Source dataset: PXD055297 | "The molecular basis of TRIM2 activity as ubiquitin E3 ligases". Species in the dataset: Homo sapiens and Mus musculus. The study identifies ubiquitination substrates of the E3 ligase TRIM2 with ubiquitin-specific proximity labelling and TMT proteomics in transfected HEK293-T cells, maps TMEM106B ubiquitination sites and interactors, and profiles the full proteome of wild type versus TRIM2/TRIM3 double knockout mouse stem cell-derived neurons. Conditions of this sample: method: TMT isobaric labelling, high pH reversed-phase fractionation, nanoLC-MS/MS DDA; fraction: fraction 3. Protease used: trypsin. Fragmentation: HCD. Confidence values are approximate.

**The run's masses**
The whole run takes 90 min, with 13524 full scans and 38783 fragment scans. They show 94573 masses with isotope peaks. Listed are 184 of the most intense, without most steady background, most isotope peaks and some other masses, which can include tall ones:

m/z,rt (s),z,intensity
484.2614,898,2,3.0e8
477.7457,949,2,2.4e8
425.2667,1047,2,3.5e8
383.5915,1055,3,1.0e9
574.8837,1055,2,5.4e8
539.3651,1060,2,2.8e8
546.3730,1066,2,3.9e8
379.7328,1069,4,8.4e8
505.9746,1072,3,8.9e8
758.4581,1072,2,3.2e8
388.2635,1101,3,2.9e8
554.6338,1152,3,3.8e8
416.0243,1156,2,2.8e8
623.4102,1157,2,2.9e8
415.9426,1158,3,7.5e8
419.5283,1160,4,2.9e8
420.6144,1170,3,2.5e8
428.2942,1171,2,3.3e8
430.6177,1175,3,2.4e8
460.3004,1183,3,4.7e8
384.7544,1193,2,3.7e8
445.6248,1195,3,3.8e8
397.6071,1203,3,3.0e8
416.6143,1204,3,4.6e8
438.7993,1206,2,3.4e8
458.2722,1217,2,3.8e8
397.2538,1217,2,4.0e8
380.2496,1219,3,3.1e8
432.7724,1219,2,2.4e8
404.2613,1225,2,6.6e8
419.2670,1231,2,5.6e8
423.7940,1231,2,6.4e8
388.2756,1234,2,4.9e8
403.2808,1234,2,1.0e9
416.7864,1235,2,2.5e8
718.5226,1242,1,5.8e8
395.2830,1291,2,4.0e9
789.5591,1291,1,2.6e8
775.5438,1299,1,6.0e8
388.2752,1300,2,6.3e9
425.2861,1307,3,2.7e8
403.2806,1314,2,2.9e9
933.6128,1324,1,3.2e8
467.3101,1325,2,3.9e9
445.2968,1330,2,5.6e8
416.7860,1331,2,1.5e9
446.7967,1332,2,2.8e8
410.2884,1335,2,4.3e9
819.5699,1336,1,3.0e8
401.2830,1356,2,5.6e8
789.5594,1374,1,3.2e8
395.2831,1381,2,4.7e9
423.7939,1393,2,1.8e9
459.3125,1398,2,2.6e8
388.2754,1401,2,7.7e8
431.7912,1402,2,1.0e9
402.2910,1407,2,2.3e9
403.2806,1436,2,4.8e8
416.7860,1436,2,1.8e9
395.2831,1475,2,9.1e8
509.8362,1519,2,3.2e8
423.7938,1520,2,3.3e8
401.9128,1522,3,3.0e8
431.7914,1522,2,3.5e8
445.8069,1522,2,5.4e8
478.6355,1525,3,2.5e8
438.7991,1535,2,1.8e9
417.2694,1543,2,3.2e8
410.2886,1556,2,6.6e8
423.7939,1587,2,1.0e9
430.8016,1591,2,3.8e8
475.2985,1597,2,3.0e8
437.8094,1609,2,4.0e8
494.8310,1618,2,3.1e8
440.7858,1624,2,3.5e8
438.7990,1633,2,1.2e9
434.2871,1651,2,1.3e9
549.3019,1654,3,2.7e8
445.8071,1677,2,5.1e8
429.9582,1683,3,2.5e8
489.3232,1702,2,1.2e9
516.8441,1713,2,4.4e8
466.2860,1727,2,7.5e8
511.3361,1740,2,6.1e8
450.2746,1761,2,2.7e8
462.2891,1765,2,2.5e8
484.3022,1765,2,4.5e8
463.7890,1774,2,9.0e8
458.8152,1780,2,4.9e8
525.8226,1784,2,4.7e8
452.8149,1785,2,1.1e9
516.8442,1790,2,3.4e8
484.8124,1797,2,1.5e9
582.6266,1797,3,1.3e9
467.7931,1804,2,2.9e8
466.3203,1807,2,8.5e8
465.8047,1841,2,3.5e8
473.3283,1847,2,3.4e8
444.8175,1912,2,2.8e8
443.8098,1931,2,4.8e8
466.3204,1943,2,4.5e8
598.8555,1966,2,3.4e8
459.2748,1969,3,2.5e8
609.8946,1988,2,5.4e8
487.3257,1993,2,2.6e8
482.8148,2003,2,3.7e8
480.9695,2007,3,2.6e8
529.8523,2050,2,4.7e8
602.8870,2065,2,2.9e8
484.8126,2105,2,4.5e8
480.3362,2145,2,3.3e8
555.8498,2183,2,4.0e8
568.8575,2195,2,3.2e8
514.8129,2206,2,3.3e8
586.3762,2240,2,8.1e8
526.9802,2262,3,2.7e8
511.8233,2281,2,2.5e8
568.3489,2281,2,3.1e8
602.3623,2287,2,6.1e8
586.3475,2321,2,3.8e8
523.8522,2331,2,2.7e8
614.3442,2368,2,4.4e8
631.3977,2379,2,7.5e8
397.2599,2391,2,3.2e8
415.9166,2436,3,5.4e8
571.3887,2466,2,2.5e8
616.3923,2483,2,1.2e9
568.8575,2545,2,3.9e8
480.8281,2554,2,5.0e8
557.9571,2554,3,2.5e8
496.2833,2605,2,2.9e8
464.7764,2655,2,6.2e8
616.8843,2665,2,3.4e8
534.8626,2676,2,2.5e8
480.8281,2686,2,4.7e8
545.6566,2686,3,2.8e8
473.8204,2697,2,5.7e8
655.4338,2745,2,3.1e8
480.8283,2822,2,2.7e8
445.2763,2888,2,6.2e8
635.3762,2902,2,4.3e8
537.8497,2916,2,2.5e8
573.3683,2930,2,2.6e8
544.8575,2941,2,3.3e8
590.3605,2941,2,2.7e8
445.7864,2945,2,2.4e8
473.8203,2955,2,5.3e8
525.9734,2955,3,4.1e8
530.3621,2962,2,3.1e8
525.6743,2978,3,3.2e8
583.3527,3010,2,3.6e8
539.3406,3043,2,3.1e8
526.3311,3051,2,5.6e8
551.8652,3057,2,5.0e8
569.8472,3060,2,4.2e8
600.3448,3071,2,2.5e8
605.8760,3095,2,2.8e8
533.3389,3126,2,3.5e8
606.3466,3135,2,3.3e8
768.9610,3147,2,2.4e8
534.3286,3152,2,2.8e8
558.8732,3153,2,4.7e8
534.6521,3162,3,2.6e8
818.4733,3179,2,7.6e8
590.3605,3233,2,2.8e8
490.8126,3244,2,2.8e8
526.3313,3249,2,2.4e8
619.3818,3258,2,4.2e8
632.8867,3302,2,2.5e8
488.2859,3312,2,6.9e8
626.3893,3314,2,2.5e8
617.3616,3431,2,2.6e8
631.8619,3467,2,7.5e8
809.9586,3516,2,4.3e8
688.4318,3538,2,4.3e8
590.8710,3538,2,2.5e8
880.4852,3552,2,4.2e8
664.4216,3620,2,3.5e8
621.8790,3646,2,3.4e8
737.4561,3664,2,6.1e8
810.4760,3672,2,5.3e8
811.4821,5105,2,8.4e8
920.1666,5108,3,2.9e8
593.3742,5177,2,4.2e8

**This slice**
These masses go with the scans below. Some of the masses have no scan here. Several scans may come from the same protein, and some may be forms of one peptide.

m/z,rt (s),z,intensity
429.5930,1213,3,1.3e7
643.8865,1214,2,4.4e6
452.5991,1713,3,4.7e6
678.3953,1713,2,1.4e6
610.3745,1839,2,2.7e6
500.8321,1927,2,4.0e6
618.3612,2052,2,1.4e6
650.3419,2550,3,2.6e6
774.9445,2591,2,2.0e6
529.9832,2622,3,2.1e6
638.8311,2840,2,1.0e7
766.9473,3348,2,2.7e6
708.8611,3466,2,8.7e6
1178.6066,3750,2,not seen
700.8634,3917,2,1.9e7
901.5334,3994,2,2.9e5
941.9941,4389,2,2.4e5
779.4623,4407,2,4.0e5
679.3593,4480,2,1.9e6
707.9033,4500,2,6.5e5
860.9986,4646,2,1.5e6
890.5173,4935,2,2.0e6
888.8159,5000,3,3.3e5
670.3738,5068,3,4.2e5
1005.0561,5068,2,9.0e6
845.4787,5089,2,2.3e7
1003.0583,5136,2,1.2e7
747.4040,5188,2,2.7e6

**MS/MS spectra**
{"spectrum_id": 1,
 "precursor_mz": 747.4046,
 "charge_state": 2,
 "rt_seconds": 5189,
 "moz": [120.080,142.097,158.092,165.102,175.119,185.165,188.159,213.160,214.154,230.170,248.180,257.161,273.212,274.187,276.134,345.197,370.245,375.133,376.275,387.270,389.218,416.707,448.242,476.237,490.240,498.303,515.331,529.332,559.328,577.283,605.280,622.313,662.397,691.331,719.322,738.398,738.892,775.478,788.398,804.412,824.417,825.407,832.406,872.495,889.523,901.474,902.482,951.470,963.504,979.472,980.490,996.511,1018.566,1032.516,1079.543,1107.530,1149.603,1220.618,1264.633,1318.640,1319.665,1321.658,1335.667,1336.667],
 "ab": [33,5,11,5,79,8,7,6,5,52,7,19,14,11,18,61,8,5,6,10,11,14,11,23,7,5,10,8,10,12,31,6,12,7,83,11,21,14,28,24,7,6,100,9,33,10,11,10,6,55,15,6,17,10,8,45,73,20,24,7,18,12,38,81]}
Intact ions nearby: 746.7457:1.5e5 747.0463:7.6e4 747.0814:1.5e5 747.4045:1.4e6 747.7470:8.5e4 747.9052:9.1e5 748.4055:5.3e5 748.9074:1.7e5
Matched peaks: y1 at 175.119, y2 at 274.187, y3 at 387.270, y4 at 515.331, y5 at 662.397, y6 at 775.478, y7 at 889.523, y8 at 1018.566, y9 at 1149.603, b1 at 345.197, b2 at 476.237, b3 at 605.280, b4 at 719.322, b5 at 832.406, b6 at 979.472, b7 at 1107.530, b8 at 1220.618, y1-NH3 at 158.092, y2-NH3 at 257.161, y3-NH3 at 370.245, y4-NH3 at 498.303, y7-NH3 at 872.495, a2 at 448.242, a3 at 577.283, a4 at 691.331, a5 at 804.412, a7 at 1079.543, parent-H2O^2+ at 738.398, parent-NH3^2+ at 738.892, int LV-CO at 185.165, int LV at 213.160, int FQ at 276.134, int MEN at 375.133, int LFQ at 389.218, immonium F at 120.080, whole tag at 230.170
Best hit: (+229.16)-DMENLFQLVR [99%]

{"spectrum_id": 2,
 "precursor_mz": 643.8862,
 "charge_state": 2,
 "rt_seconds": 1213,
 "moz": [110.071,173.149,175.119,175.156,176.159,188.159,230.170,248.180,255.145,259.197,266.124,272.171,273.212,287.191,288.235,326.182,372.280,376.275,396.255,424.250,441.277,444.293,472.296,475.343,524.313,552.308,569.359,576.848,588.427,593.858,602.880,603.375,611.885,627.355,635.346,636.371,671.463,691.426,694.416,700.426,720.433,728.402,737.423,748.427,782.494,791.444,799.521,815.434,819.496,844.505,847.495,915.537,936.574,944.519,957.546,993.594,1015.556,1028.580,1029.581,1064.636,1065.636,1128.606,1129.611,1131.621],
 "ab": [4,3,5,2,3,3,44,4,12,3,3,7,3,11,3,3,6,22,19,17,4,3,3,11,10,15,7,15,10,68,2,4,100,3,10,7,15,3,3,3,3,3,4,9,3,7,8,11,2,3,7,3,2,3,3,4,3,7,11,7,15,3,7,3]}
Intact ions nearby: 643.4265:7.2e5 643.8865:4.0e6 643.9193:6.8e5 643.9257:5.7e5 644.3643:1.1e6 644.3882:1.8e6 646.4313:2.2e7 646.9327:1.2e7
Matched peaks: y1 at 376.275, y2 at 475.343, y3 at 588.427, b1 at 287.191, b2 at 424.250, b3 at 552.308, y4-CH4SO at 671.463, y5-CH4SO at 799.521, b4-CH4SO at 635.346, b5-CH4SO at 748.427, b6-CH4SO at 847.495, a1 at 259.197, a2 at 396.255, a3 at 524.313, parent-CH4SO^2+ at 611.885, immonium H at 110.071, whole tag at 230.170
Best hit: (+229.16)-GHQM(+15.99)LVK(+229.16) [98%]

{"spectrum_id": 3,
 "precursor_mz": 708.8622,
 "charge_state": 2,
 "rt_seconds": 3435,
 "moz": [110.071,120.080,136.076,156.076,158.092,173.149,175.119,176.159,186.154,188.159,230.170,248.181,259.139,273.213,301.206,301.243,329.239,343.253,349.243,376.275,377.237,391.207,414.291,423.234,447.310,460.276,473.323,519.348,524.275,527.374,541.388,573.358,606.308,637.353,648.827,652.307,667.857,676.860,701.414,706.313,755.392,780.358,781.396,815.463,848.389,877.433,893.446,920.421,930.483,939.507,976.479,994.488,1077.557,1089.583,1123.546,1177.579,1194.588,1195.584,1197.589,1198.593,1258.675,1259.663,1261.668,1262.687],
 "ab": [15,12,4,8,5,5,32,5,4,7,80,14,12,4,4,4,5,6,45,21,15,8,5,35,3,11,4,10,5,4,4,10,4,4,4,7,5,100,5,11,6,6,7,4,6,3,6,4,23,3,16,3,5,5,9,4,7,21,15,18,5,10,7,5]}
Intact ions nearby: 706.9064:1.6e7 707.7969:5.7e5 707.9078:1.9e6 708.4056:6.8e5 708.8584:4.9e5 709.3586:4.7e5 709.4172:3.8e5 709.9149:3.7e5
Matched peaks: y1 at 175.119, y3 at 423.234, y6 at 652.307, y7 at 780.358, y8 at 893.446, b1 at 377.237, b2 at 524.275, b3 at 637.353, b7 at 994.488, y1-NH3 at 158.092, y2-NH3 at 259.139, b2-CH4SO at 460.276, b3-CH4SO at 573.358, b4-CH4SO at 701.414, b6-CH4SO at 815.463, b7-CH4SO at 930.483, b7-H2O at 976.479, b8-CH4SO at 1077.557, b8-H2O at 1123.546, a1 at 349.243, parent-CH4SO^2+ at 676.860, immonium F at 120.080, whole tag at 230.170
Best hit: (+229.16)-FM(+15.99)IQGGDFTR [99%]

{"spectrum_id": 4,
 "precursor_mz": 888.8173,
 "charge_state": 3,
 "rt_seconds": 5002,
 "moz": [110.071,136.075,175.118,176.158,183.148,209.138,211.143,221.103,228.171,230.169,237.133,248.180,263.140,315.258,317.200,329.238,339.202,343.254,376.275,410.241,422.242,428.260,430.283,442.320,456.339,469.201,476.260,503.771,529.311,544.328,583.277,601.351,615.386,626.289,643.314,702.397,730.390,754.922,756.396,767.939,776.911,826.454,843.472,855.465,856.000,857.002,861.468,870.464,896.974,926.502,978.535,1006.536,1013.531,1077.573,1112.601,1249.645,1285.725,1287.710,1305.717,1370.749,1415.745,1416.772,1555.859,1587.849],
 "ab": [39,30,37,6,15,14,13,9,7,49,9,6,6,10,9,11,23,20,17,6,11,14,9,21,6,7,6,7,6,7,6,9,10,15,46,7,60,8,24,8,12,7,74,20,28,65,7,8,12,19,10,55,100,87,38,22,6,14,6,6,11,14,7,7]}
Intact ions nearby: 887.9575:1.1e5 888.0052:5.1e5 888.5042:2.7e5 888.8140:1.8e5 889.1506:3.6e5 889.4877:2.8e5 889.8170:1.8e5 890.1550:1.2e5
Matched peaks: y1 at 175.118, y7 at 643.314, y8 at 756.396, y9 at 855.465, y10 at 926.502, y11 at 1013.531, y12 at 1112.601, y16 at 1587.849, b1 at 317.200, b2 at 430.283, b3 at 544.328, b4 at 601.351, b5 at 730.390, b6 at 843.472, b7 at 1006.536, b8 at 1077.573, b10 at 1287.710, b12^2+ at 776.911, b13^2+ at 826.454, y7-NH3 at 626.289, b15-NH3^2+ at 896.974, a5 at 702.397, a7 at 978.535, int PL-CO at 183.148, int HV-CO at 209.138, int PL at 211.143, int HV at 237.133, int PLQ at 339.202, int APLQ at 410.241, int PGGAAD at 469.201, int PLQH at 476.260, immonium H at 110.071, immonium Y at 136.075, whole tag at 230.169
Best hit: (+229.16)-SINGELYAPLQHVSAVLPGGAADR [99%]

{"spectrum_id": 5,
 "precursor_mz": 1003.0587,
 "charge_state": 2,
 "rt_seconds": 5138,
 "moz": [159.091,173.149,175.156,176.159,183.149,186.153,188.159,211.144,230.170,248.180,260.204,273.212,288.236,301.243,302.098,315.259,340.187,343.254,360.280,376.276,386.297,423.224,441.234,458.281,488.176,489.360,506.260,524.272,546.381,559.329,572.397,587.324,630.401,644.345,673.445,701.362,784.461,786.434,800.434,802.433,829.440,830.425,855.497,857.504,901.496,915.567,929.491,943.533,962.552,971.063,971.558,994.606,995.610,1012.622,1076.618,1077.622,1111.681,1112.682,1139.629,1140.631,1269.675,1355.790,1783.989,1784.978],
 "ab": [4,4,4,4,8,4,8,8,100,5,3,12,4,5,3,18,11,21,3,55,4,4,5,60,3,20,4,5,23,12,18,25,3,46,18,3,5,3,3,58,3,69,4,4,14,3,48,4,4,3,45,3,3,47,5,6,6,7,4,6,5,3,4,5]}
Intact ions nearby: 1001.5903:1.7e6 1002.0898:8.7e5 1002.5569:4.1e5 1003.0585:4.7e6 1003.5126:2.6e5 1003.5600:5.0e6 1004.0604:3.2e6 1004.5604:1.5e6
Matched peaks: y1 at 376.276, y2 at 489.360, y7 at 1076.618, b1 at 343.254, b2 at 458.281, b3 at 587.324, b4 at 644.345, b5 at 830.425, b6 at 929.491, b8 at 1139.629, y3-CH4SO at 572.397, y4-CH4SO at 673.445, y6-CH4SO at 915.567, y7-CH4SO at 1012.622, a1 at 315.259, a3 at 559.329, a5 at 802.433, a6 at 901.496, parent-CH4SO^2+ at 971.063, int PL-CO at 183.149, int PL at 211.144, int DEG at 302.098, int PLE at 340.187, int PLET at 441.234, int DEGW at 488.176, immonium W at 159.091, whole tag at 230.170, y7 isotope at 1077.622
Best hit: (+229.16)-LDEGWVPLETM(+15.99)IK(+229.16) [99%]

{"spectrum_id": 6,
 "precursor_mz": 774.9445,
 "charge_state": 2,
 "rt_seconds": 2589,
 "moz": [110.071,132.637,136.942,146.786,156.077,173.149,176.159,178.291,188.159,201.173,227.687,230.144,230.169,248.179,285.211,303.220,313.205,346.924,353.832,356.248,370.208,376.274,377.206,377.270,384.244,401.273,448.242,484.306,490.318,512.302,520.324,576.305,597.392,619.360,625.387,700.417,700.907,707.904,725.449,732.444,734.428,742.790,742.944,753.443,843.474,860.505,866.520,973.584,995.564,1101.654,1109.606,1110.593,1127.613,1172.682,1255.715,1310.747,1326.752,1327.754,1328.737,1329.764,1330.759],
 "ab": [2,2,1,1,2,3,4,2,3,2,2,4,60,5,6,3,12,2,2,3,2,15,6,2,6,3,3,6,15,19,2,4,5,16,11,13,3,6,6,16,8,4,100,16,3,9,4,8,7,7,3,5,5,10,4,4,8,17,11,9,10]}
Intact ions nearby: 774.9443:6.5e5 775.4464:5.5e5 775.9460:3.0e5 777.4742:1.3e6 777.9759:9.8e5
Matched peaks: y1 at 376.274, y2 at 490.318, y3 at 619.360, y4 at 732.444, y5 at 860.505, y6 at 973.584, y7 at 1101.654, y8 at 1172.682, b1 at 377.206, b2 at 448.242, b3 at 576.305, y5-NH3 at 843.474, b2-CH4SO at 384.244, b3-CH4SO at 512.302, b4-CH4SO at 625.387, b5-CH4SO at 753.443, b7-CH4SO at 995.564, b8-CH4SO at 1109.606, parent-CH4SO^2+ at 742.944, int QLQ at 370.208, whole tag at 230.169
Best hit: (+229.16)-M(+15.99)AQLQLENK(+229.16) [99%]

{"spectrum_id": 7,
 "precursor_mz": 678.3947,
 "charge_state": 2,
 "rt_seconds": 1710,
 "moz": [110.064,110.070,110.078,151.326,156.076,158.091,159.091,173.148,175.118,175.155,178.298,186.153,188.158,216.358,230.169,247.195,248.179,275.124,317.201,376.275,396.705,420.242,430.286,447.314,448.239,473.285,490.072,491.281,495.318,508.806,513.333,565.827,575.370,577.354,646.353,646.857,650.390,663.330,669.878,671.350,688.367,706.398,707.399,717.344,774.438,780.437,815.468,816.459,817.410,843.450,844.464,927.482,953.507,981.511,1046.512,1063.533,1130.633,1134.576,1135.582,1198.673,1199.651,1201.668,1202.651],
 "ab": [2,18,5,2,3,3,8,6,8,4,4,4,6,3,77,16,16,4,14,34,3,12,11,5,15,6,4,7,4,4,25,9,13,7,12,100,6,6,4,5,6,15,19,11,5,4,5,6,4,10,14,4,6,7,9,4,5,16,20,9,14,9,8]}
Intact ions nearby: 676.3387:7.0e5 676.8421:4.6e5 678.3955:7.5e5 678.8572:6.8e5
Matched peaks: y1 at 376.275, y2 at 513.333, y3 at 650.390, b1 at 317.201, b2 at 430.286, b3 at 577.354, b4 at 706.398, b5 at 843.450, parent-NH3^2+ at 669.878, immonium H at 110.070, whole tag at 230.169
Best hit: (+229.16)-SLFEHHK(+229.16) [98%]

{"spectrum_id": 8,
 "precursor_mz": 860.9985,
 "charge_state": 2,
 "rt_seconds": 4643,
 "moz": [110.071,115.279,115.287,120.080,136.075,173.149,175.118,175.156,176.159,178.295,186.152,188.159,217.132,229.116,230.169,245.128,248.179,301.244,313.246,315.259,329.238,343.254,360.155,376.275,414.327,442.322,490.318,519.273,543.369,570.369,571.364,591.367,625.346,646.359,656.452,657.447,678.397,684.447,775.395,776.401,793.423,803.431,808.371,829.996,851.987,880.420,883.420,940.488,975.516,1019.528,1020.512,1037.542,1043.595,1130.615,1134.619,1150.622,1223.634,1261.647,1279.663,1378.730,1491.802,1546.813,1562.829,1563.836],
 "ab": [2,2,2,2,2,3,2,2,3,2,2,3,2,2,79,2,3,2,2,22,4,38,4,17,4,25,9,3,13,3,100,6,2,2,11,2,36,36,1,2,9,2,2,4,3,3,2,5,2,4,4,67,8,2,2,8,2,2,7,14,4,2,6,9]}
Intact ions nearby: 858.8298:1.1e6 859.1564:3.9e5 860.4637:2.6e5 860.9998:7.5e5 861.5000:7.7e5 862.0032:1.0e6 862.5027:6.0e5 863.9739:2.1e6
Matched peaks: y1 at 376.275, y2 at 490.318, y3 at 591.367, y4 at 678.397, y5 at 793.423, y6 at 940.488, y7 at 1037.542, y7^2+ at 519.273, y8 at 1150.622, y9 at 1279.663, y10 at 1378.730, b1 at 343.254, b2 at 442.322, b3 at 571.364, b4 at 684.447, b7 at 1043.595, y5-NH3 at 776.401, y7-H2O at 1019.528, y7-NH3 at 1020.512, a1 at 315.259, a2 at 414.327, a3 at 543.369, a4 at 656.452, parent-H2O^2+ at 851.987, int PF-CO at 217.132, int VE at 229.116, int PF at 245.128, int PFN(+0.98) at 360.155, immonium F at 120.080, whole tag at 230.169
Best hit: (+229.16)-IVEIPFN(+0.98)STNK(+229.16) [99%]

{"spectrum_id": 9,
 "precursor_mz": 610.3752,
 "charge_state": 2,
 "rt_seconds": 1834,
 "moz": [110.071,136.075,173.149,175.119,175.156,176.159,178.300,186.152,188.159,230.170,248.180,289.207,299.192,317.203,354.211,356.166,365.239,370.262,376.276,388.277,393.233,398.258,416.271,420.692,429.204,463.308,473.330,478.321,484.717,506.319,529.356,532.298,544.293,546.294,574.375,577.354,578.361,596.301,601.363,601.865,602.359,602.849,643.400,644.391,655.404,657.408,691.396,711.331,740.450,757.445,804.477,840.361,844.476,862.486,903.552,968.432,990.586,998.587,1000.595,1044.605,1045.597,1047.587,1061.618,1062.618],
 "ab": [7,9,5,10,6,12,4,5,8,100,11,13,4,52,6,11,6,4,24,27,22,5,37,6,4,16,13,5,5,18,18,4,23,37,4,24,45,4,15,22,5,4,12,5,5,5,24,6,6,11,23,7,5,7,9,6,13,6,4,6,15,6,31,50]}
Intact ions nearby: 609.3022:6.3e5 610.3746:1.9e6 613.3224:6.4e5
Matched peaks: y1 at 376.276, y2 at 463.308, y3 at 577.354, y4 at 691.396, y5 at 804.477, y6 at 903.552, b1 at 317.203, b2 at 416.271, b3 at 529.356, b4 at 643.400, b5 at 757.445, b6 at 844.476, b2-H2O at 398.258, a1 at 289.207, a2 at 388.277, parent-H2O^2+ at 601.363, parent-NH3^2+ at 601.865, whole tag at 230.170
Best hit: (+229.16)-SVLNNSK(+229.16) [99%]

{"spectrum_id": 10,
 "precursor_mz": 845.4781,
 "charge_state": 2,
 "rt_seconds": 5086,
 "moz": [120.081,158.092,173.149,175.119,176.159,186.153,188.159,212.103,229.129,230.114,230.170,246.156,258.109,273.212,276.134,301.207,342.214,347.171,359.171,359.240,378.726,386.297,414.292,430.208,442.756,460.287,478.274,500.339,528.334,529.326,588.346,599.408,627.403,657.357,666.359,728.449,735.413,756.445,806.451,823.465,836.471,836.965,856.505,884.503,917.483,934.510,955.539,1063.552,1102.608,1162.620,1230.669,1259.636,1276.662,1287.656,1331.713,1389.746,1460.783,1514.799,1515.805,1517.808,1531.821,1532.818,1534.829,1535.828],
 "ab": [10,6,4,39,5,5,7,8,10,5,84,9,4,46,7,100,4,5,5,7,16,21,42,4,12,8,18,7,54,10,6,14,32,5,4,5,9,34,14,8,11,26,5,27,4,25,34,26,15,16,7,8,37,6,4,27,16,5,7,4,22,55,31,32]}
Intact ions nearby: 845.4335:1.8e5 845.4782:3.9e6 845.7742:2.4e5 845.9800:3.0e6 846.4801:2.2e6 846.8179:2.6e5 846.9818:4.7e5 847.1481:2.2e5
Matched peaks: y1 at 175.119, y2 at 246.156, y3 at 359.240, y4 at 460.287, y5 at 588.346, y6 at 735.413, y7 at 806.451, y8 at 934.510, y9 at 1063.552, y10 at 1162.620, y11 at 1276.662, y12 at 1389.746, b1 at 301.207, b2 at 414.292, b3 at 528.334, b4 at 627.403, b5 at 756.445, b6 at 884.503, b7 at 955.539, b8 at 1102.608, b9 at 1230.669, b10 at 1331.713, y1-NH3 at 158.092, y2-NH3 at 229.129, y3-NH3 at 342.214, y8-NH3 at 917.483, y11-NH3 at 1259.636, a1 at 273.212, a2 at 386.297, a3 at 500.339, a4 at 599.408, a5 at 728.449, a6 at 856.505, parent-H2O^2+ at 836.471, parent-NH3^2+ at 836.965, int QT-H2O at 212.103, int QT at 230.114, int EQ at 258.109, int FQ at 276.134, int QAF at 347.171, immonium F at 120.081, whole tag at 230.170
Best hit: (+229.16)-AINVEQAFQTIAR [99%]

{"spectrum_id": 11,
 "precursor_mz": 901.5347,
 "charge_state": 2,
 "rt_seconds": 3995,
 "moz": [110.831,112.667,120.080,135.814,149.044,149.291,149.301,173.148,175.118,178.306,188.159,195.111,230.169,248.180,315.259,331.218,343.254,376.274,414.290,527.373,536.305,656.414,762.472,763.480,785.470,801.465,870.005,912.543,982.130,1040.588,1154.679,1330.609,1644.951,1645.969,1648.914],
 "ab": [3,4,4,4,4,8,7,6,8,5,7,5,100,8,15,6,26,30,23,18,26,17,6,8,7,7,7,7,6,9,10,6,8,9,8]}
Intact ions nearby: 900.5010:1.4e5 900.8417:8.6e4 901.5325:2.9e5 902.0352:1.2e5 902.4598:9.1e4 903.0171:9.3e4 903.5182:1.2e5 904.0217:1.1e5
Matched peaks: y1 at 376.274, y2 at 536.305, y4 at 762.472, b1 at 343.254, b2 at 414.290, b3 at 527.373, b4 at 656.414, b7 at 1040.588, a1 at 315.259, whole tag at 230.169
Best hit: (+229.16)-LALEQQQLIC(+57.02)K(+229.16) [99%]

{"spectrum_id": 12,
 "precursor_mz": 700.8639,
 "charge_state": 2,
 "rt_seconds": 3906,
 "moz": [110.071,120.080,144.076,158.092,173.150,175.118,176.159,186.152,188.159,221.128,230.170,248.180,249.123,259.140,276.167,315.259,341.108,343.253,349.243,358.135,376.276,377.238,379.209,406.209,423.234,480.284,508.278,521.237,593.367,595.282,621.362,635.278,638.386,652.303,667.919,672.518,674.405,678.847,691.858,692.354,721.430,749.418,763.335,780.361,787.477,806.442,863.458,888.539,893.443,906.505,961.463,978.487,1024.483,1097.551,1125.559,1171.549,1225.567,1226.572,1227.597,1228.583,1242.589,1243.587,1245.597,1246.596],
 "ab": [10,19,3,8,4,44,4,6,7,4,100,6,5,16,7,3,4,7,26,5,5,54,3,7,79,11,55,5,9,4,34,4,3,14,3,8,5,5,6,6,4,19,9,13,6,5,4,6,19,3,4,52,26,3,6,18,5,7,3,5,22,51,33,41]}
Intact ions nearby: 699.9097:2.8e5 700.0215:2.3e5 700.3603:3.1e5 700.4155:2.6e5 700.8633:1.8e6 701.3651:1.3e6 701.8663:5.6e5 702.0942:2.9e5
Relative to scan 3, this peptide measures about 16.00 Da lighter. The peaks in common include scan 3's b1, y1, y3, y6, y7 and y8. Moved by the same mass: scan 3's b2 to 508.278, b3 to 621.362, b7 to 978.487.
Matched peaks: y1 at 175.118, y2 at 276.167, y3 at 423.234, y5 at 595.282, y6 at 652.303, y7 at 780.361, y8 at 893.443, y9 at 1024.483, b1 at 377.238, b2 at 508.278, b3 at 621.362, b4 at 749.418, b5 at 806.442, b6 at 863.458, b7 at 978.487, b8 at 1125.559, y1-NH3 at 158.092, y2-NH3 at 259.140, y3-NH3 at 406.209, y4-NH3 at 521.237, y6-NH3 at 635.278, y7-NH3 at 763.335, b7-NH3 at 961.463, a1 at 349.243, a2 at 480.284, a3 at 593.367, a4 at 721.430, parent-H2O^2+ at 691.858, parent-NH3^2+ at 692.354, int FT-CO at 221.128, int FT at 249.123, int QGGD at 358.135, immonium F at 120.080, whole tag at 230.170
Best hit: (+229.16)-FMIQGGDFTR [99%]

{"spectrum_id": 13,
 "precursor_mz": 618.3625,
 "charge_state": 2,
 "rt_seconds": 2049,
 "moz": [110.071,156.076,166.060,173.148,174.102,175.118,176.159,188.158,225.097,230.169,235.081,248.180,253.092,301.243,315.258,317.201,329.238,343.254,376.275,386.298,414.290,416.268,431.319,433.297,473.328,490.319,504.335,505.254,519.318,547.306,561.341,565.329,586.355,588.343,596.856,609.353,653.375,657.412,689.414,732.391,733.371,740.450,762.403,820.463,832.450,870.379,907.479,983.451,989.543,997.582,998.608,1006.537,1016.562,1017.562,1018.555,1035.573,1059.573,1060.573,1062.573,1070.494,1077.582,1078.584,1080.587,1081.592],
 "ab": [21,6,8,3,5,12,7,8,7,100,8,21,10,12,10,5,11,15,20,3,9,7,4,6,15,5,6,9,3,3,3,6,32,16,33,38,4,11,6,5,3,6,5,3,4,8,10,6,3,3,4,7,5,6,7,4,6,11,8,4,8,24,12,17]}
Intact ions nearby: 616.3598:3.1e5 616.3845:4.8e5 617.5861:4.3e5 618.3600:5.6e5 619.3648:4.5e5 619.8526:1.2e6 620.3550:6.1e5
Matched peaks: y1 at 376.275, y2 at 433.297, y3 at 504.335, y5 at 689.414, y6 at 820.463, y7 at 907.479, b1 at 329.238, b2 at 416.268, b3 at 547.306, b5 at 732.391, a1 at 301.243, a3 at 519.318, parent-H2O^2+ at 609.353, whole tag at 230.169
Best hit: (+229.16)-VSMANAGK(+229.16) [70%]

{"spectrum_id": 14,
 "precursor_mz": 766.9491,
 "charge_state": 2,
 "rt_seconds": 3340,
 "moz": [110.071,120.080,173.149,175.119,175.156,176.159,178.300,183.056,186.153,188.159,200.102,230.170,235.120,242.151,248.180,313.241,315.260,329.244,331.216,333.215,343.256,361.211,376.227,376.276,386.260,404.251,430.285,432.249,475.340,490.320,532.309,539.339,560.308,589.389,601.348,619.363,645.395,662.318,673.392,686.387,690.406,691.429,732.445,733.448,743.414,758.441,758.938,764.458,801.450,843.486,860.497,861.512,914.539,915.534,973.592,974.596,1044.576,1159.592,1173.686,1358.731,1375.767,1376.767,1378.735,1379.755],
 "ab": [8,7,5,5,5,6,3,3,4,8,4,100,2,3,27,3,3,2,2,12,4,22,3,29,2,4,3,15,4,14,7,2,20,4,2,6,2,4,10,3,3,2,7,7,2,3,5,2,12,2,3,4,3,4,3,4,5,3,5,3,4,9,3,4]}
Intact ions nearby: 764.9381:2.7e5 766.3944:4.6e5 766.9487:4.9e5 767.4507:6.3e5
Relative to scan 6, the neutral mass is about 15.99 Da lighter. Recurring here: that scan's y1, y2, y3, y4 and y6. Shifted by that mass: scan 6's b1 to 361.211, b2 to 432.249, b3 to 560.308.
Matched peaks: y1 at 376.276, y2 at 490.320, y3 at 619.363, y4 at 732.445, y6 at 973.592, b1 at 361.211, b2 at 432.249, b3 at 560.308, b4 at 673.392, b5 at 801.450, b6 at 914.539, y3-H2O at 601.348, y5-NH3 at 843.486, a1 at 333.215, a2 at 404.251, a3 at 532.309, a4 at 645.395, parent-NH3^2+ at 758.441, whole tag at 230.170, parent-NH3^2+ isotope at 758.938, y6 isotope at 974.596
Best hit: (+229.16)-MAQLQLENK(+229.16) [99%]

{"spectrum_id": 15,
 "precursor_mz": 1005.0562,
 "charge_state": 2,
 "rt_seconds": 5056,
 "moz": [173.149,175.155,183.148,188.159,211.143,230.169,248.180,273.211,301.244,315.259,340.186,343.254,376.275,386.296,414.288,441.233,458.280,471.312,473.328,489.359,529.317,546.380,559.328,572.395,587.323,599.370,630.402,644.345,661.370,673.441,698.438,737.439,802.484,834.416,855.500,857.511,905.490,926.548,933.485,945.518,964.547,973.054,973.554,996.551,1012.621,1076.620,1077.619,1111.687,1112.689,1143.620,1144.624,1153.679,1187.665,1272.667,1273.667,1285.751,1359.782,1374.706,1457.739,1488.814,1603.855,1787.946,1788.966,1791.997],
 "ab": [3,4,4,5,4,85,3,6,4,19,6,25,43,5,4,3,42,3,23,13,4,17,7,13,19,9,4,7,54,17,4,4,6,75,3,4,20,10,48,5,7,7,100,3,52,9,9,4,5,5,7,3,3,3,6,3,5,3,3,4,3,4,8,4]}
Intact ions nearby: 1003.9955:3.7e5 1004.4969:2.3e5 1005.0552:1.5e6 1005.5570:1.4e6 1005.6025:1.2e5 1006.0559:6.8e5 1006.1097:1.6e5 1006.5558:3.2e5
Against scan 5, this peptide measures about 3.99 Da heavier. Shared peaks include that scan's b1, b2, b3, b4, y1, y2 and y7. Shifted by that mass: that scan's b5 to 834.416, b6 to 933.485, b8 to 1143.620.
Matched peaks: y1 at 376.275, y2 at 489.359, y4 at 737.439, y7 at 1076.620, b1 at 343.254, b2 at 458.280, b3 at 587.323, b4 at 644.345, b5 at 834.416, b6 at 933.485, b8 at 1143.620, b9 at 1272.667, y3-CH4SO at 572.395, y4-CH4SO at 673.441, y5-CH4SO at 802.484, y7-CH4SO at 1012.621, y8-CH4SO at 1111.687, a1 at 315.259, a3 at 559.328, a6 at 905.490, parent-CH4SO^2+ at 973.054, int PLE at 340.186, int PLET at 441.233, whole tag at 230.169, y7 isotope at 1077.619, y8-CH4SO isotope at 1112.689
Best hit: (+229.16)-LDEGW(+3.99)VPLETM(+15.99)IK(+229.16) [90%]

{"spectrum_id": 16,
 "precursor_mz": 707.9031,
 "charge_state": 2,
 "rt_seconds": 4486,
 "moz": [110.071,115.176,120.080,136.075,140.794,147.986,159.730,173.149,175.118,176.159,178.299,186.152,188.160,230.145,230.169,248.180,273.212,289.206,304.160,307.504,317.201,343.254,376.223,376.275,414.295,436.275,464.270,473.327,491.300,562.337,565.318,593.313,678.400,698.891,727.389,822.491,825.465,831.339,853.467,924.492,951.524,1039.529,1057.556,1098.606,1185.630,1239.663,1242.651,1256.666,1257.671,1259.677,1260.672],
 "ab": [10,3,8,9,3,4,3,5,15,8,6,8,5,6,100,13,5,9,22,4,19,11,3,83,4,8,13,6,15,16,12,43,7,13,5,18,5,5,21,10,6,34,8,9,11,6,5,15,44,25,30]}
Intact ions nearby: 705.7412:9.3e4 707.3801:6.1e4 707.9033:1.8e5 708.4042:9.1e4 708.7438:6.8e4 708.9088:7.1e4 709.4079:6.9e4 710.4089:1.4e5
Matched peaks: y1 at 376.275, y2 at 491.300, y3 at 562.337, y5 at 822.491, y6 at 951.524, y7 at 1098.606, b1 at 317.201, b2 at 464.270, b3 at 593.313, b5 at 853.467, b6 at 924.492, b7 at 1039.529, a1 at 289.206, a2 at 436.275, a3 at 565.318, a5 at 825.465, parent-H2O^2+ at 698.891, immonium F at 120.080, whole tag at 230.169
Best hit: (+229.16)-SFELFADK(+229.16) [98%]

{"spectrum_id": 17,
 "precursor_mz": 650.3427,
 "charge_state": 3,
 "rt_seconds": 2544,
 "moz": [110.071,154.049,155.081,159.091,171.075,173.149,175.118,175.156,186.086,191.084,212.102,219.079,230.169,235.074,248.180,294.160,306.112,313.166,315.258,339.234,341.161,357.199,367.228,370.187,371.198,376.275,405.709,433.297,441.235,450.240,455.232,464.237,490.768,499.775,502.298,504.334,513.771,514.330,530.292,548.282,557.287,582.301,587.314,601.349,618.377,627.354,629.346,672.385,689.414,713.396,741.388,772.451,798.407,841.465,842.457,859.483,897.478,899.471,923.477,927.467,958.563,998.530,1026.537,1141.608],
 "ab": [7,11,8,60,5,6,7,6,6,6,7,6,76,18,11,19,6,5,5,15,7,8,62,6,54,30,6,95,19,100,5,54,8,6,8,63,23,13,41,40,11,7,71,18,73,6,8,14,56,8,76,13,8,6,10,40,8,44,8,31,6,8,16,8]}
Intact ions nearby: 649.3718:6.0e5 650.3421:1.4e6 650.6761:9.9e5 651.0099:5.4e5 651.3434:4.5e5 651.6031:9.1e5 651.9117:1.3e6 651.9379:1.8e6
Matched peaks: y1 at 376.275, y2 at 433.297, y3 at 504.334, y4 at 618.377, y5 at 689.414, y7 at 923.477, b1 at 367.228, b2 at 530.292, b3 at 587.314, b3^2+ at 294.160, b5 at 741.388, b5^2+ at 371.198, b6 at 927.467, b6^2+ at 464.237, b7 at 1026.537, b7^2+ at 513.771, b8^2+ at 557.287, y4-NH3 at 601.349, y5-NH3 at 672.385, y6-CH4SO at 772.451, y7-CH4SO at 859.483, b6-H2O^2+ at 455.232, b8-H2O^2+ at 548.282, a1 at 339.234, a2 at 502.298, a5 at 713.396, a6 at 899.471, int GP at 155.081, int AN at 186.086, int M(+15.99)A-CO at 191.084, int GPG at 212.102, int M(+15.99)A at 219.079, int SM(+15.99) at 235.074, int SM(+15.99)A at 306.112, int PGW at 341.161, immonium H at 110.071, immonium W at 159.091, whole tag at 230.169
Best hit: (+229.16)-HYGPGWVSM(+15.99)ANAGK(+229.16) [99%]

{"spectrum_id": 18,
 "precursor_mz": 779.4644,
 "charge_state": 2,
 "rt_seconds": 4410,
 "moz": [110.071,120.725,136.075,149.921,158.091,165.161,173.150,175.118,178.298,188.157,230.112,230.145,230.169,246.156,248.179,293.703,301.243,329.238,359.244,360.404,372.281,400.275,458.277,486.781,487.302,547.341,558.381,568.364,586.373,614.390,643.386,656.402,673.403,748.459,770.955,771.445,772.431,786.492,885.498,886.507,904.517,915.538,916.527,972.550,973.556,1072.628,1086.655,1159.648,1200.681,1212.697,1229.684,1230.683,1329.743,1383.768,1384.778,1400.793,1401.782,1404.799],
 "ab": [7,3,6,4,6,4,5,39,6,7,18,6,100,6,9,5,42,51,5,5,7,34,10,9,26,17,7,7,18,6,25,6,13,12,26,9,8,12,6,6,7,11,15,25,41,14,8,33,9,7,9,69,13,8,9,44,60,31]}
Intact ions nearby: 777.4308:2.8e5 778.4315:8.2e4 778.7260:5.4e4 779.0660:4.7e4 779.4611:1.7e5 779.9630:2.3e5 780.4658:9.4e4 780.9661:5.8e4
Matched peaks: y1 at 175.118, y2 at 246.156, y3 at 359.244, y6 at 643.386, y7 at 772.431, y8 at 885.498, y9^2+ at 486.781, y12 at 1229.684, b1 at 329.238, b2 at 400.275, b3 at 487.302, b4 at 586.373, b5 at 673.403, b6 at 786.492, b7 at 915.538, b8 at 972.550, y1-NH3 at 158.091, b4-H2O at 568.364, a1 at 301.243, a2 at 372.281, a4 at 558.381, parent-NH3^2+ at 770.955, whole tag at 230.169, y8 isotope at 886.507
Best hit: (+229.16)-VASVSLEGLNLAR [99%]

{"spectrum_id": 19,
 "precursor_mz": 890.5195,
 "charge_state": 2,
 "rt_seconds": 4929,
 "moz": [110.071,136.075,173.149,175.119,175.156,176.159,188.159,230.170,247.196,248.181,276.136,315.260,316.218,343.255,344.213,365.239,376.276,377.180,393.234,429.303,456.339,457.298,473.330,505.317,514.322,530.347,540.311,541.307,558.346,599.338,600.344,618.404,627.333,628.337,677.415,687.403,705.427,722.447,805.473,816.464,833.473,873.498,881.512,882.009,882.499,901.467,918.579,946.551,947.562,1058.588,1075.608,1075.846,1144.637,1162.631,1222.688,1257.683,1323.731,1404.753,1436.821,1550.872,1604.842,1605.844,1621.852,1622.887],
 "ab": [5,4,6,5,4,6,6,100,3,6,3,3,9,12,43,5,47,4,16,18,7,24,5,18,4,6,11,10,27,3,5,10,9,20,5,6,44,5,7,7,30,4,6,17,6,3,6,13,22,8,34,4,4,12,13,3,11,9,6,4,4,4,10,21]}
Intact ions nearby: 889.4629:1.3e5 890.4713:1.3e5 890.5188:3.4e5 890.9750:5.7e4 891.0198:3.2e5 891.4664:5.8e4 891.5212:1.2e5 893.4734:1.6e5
Matched peaks: y1 at 376.276, y2 at 505.317, y3 at 618.404, y6 at 947.562, y8 at 1222.688, y9 at 1323.731, y10 at 1436.821, b1 at 344.213, b2 at 457.298, b3 at 558.346, b5 at 833.473, b6 at 946.551, b7 at 1075.608, b8 at 1162.631, b10 at 1404.753, y5-H2O at 816.464, b4-H2O at 687.403, a1 at 316.218, a2 at 429.303, a3 at 530.347, a5 at 805.473, parent-H2O^2+ at 881.512, parent-NH3^2+ at 882.009, int FQ at 276.136, int TFQ at 377.180, whole tag at 230.170
Best hit: (+229.16)-NLTFQLESLEK(+229.16) [99%]

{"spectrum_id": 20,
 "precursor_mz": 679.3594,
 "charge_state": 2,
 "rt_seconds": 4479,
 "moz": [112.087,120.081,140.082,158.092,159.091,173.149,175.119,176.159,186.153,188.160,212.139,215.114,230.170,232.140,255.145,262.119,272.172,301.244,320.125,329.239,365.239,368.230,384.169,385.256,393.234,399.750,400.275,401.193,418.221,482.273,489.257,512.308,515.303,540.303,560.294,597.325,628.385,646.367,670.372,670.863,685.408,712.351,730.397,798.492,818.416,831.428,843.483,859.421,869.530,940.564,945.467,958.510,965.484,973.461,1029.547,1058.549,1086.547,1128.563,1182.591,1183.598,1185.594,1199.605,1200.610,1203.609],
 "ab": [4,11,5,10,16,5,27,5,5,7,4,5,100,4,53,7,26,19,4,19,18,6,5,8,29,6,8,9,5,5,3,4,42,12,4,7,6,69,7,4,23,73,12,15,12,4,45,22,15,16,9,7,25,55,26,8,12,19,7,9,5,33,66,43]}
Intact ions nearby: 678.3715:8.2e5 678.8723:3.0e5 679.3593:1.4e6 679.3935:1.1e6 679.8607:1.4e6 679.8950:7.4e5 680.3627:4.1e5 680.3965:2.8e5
Matched peaks: y1 at 175.119, y2 at 272.172, y3 at 385.256, y5 at 646.367, y7 at 818.416, y8 at 965.484, b1 at 393.234, b2 at 540.303, b3 at 597.325, b4 at 712.351, b5 at 859.421, b6 at 973.461, b7 at 1086.547, b8 at 1183.598, y1-NH3 at 158.092, y2-NH3 at 255.145, y3-NH3 at 368.230, y4-NH3 at 482.273, a1 at 365.239, a2 at 512.308, a5 at 831.428, a6 at 945.467, a7 at 1058.549, int FN at 262.119, int FGD at 320.125, immonium R-NH3 at 112.087, immonium F at 120.081, whole tag at 230.170
Best hit: (+229.16)-YFGDFNLPR [99%]

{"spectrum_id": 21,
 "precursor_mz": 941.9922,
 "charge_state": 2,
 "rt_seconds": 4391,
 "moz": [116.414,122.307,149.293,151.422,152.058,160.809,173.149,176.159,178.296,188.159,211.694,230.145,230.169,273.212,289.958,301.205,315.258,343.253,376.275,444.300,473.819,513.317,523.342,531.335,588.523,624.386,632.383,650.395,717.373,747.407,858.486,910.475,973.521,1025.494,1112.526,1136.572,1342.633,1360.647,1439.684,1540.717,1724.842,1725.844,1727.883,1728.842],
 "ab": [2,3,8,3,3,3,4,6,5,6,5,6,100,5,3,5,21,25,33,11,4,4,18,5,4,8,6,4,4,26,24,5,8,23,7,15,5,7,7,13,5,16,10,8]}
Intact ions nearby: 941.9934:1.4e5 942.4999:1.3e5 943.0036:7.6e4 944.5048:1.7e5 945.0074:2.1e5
Matched peaks: y1 at 376.275, y2 at 523.342, y3 at 624.386, y5 at 858.486, y6 at 973.521, y7 at 1136.572, y10 at 1439.684, y11 at 1540.717, b1 at 343.253, b2 at 444.300, b3 at 531.335, b4 at 632.383, b5 at 747.407, b6 at 910.475, b7 at 1025.494, b8 at 1112.526, b10 at 1360.647, b3-H2O at 513.317, b10-H2O at 1342.633, a1 at 315.258, whole tag at 230.169
Best hit: (+229.16)-ITSTDYDSFTFK(+229.16) [99%]

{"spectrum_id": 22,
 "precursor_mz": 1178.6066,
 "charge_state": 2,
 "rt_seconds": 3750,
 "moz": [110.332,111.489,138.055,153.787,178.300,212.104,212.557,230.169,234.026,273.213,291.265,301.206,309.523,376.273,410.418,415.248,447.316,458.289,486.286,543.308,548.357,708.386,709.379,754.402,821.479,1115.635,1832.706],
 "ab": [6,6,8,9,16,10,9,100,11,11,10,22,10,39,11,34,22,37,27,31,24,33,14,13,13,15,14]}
Matched peaks: y1 at 376.273, y2 at 447.316, y3 at 548.357, y4 at 708.386, y5 at 821.479, b1 at 301.206, b2 at 415.248, b3 at 486.286, b4 at 543.308, b6 at 754.402, a1 at 273.213, a3 at 458.289, int PN at 212.104, whole tag at 230.169
Best hit: (+229.16)-ANAGPNTNGSQFFIC(+57.02)TAK(+229.16) [99%]

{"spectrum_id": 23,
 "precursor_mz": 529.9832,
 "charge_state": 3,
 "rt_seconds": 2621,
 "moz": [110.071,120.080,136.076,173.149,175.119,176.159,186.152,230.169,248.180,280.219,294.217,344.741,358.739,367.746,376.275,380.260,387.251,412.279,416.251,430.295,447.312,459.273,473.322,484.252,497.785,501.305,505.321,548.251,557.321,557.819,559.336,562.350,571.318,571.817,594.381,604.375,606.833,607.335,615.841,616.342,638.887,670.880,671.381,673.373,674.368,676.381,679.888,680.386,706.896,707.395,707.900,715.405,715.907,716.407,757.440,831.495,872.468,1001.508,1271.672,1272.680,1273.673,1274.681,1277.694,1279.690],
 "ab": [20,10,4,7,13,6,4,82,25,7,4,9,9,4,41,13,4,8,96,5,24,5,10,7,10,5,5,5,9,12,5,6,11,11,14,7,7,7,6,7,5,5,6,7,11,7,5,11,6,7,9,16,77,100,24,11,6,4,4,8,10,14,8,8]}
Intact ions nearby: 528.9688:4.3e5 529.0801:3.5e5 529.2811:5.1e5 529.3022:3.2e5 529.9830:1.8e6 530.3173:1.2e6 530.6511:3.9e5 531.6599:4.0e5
Matched peaks: y1 at 376.275, y2 at 447.312, y3 at 594.381, y4 at 757.440, y5 at 872.468, y6 at 1001.508, b1^2+ at 294.217, b2^2+ at 358.739, b3 at 831.495, b3^2+ at 416.251, b4^2+ at 497.785, b5^2+ at 571.318, b6^2+ at 606.833, immonium F at 120.080, immonium Y at 136.076, whole tag at 230.169, b5^2+ isotope at 571.817, b6^2+ isotope at 607.335
Best hit: (+229.16)-K(+229.16)EDYFAK(+229.16) [99%]

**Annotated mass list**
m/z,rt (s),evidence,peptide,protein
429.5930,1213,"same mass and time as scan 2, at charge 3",(+229.16)-GHQM(+15.99)LVK(+229.16),Cherp
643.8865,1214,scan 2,(+229.16)-GHQM(+15.99)LVK(+229.16),Cherp
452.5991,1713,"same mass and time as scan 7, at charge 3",(+229.16)-SLFEHHK(+229.16),Ppfia2 (or a close relative)
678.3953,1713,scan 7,(+229.16)-SLFEHHK(+229.16),Ppfia2 (or a close relative)
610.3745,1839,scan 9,(+229.16)-SVLNNSK(+229.16),Ccdc88a
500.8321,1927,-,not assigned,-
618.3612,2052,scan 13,(+229.16)-VSMANAGK(+229.16) (uncertain),"Ppib, if the peptide is right"
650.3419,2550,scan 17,(+229.16)-HYGPGWVSM(+15.99)ANAGK(+229.16),Ppib
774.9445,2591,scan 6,(+229.16)-M(+15.99)AQLQLENK(+229.16),Ccdc88a
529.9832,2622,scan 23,(+229.16)-K(+229.16)EDYFAK(+229.16),Ssb
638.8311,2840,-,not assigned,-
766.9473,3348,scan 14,(+229.16)-MAQLQLENK(+229.16),Ccdc88a
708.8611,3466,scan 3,(+229.16)-FM(+15.99)IQGGDFTR,Ppib
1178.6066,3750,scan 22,(+229.16)-ANAGPNTNGSQFFIC(+57.02)TAK(+229.16),Ppia (or a close relative)
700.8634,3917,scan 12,(+229.16)-FMIQGGDFTR,Ppib
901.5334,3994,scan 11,(+229.16)-LALEQQQLIC(+57.02)K(+229.16),Cherp
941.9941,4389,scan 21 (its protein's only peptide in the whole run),(+229.16)-ITSTDYDSFTFK(+229.16),Prdm10 (rests on one peptide)
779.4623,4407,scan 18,(+229.16)-VASVSLEGLNLAR,Ppfia2
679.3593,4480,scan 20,(+229.16)-YFGDFNLPR,Ssb
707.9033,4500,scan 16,(+229.16)-SFELFADK(+229.16),Ppia
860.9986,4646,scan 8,(+229.16)-IVEIPFN(+0.98)STNK(+229.16),Atp1a1
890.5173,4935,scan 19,(+229.16)-NLTFQLESLEK(+229.16),Ccdc88a
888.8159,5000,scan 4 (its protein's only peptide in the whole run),(+229.16)-SINGELYAPLQHVSAVLPGGAADR,Snx27 (rests on one peptide)
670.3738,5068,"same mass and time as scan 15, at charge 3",(+229.16)-LDEGW(+3.99)VPLETM(+15.99)IK(+229.16),Ssb
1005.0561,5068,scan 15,(+229.16)-LDEGW(+3.99)VPLETM(+15.99)IK(+229.16),Ssb
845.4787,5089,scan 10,(+229.16)-AINVEQAFQTIAR,Rab7a
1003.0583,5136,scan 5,(+229.16)-LDEGWVPLETM(+15.99)IK(+229.16),Ssb
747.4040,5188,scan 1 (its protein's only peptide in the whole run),(+229.16)-DMENLFQLVR,Naxd (rests on one peptide)

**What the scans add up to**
- Scans 2 and 11: 2 peptides of Calcium homeostasis endoplasmic reticulum protein (Cherp, Q8CGZ0). These scans cover residues 60-70 and 854-860 of its 936 residues.
- Scans 3, 12 and 17: 2 peptides of Peptidyl-prolyl cis-trans isomerase B (Ppib, P24369). These scans cover residues 100-109 and 132-145 of its 216 residues. Scan 13 may belong here too.
- Scans 5, 15, 20 and 23: 3 peptides of Lupus La protein homolog (Ssb, P32067). These scans cover residues 24-32, 42-54 and 185-191 of its 415 residues.
- Scans 6, 9, 14 and 19: 3 peptides of Girdin (Ccdc88a, Q5SNZ0). These scans cover residues 684-694, 720-728 and 1273-1279 of its 1873 residues.
- Scans 7 and 18: 2 peptides of Liprin-alpha-2 (Ppfia2, Q8BSS9). These scans cover residues 179-185 and 685-697 of its 1257 residues. 1 of the peptides could also come from a close relative.
- Scans 16 and 22: 2 peptides of Peptidyl-prolyl cis-trans isomerase A (Ppia, P17742). These scans cover residues 21-28 and 101-118 of its 164 residues. 1 of the peptides could also come from a close relative.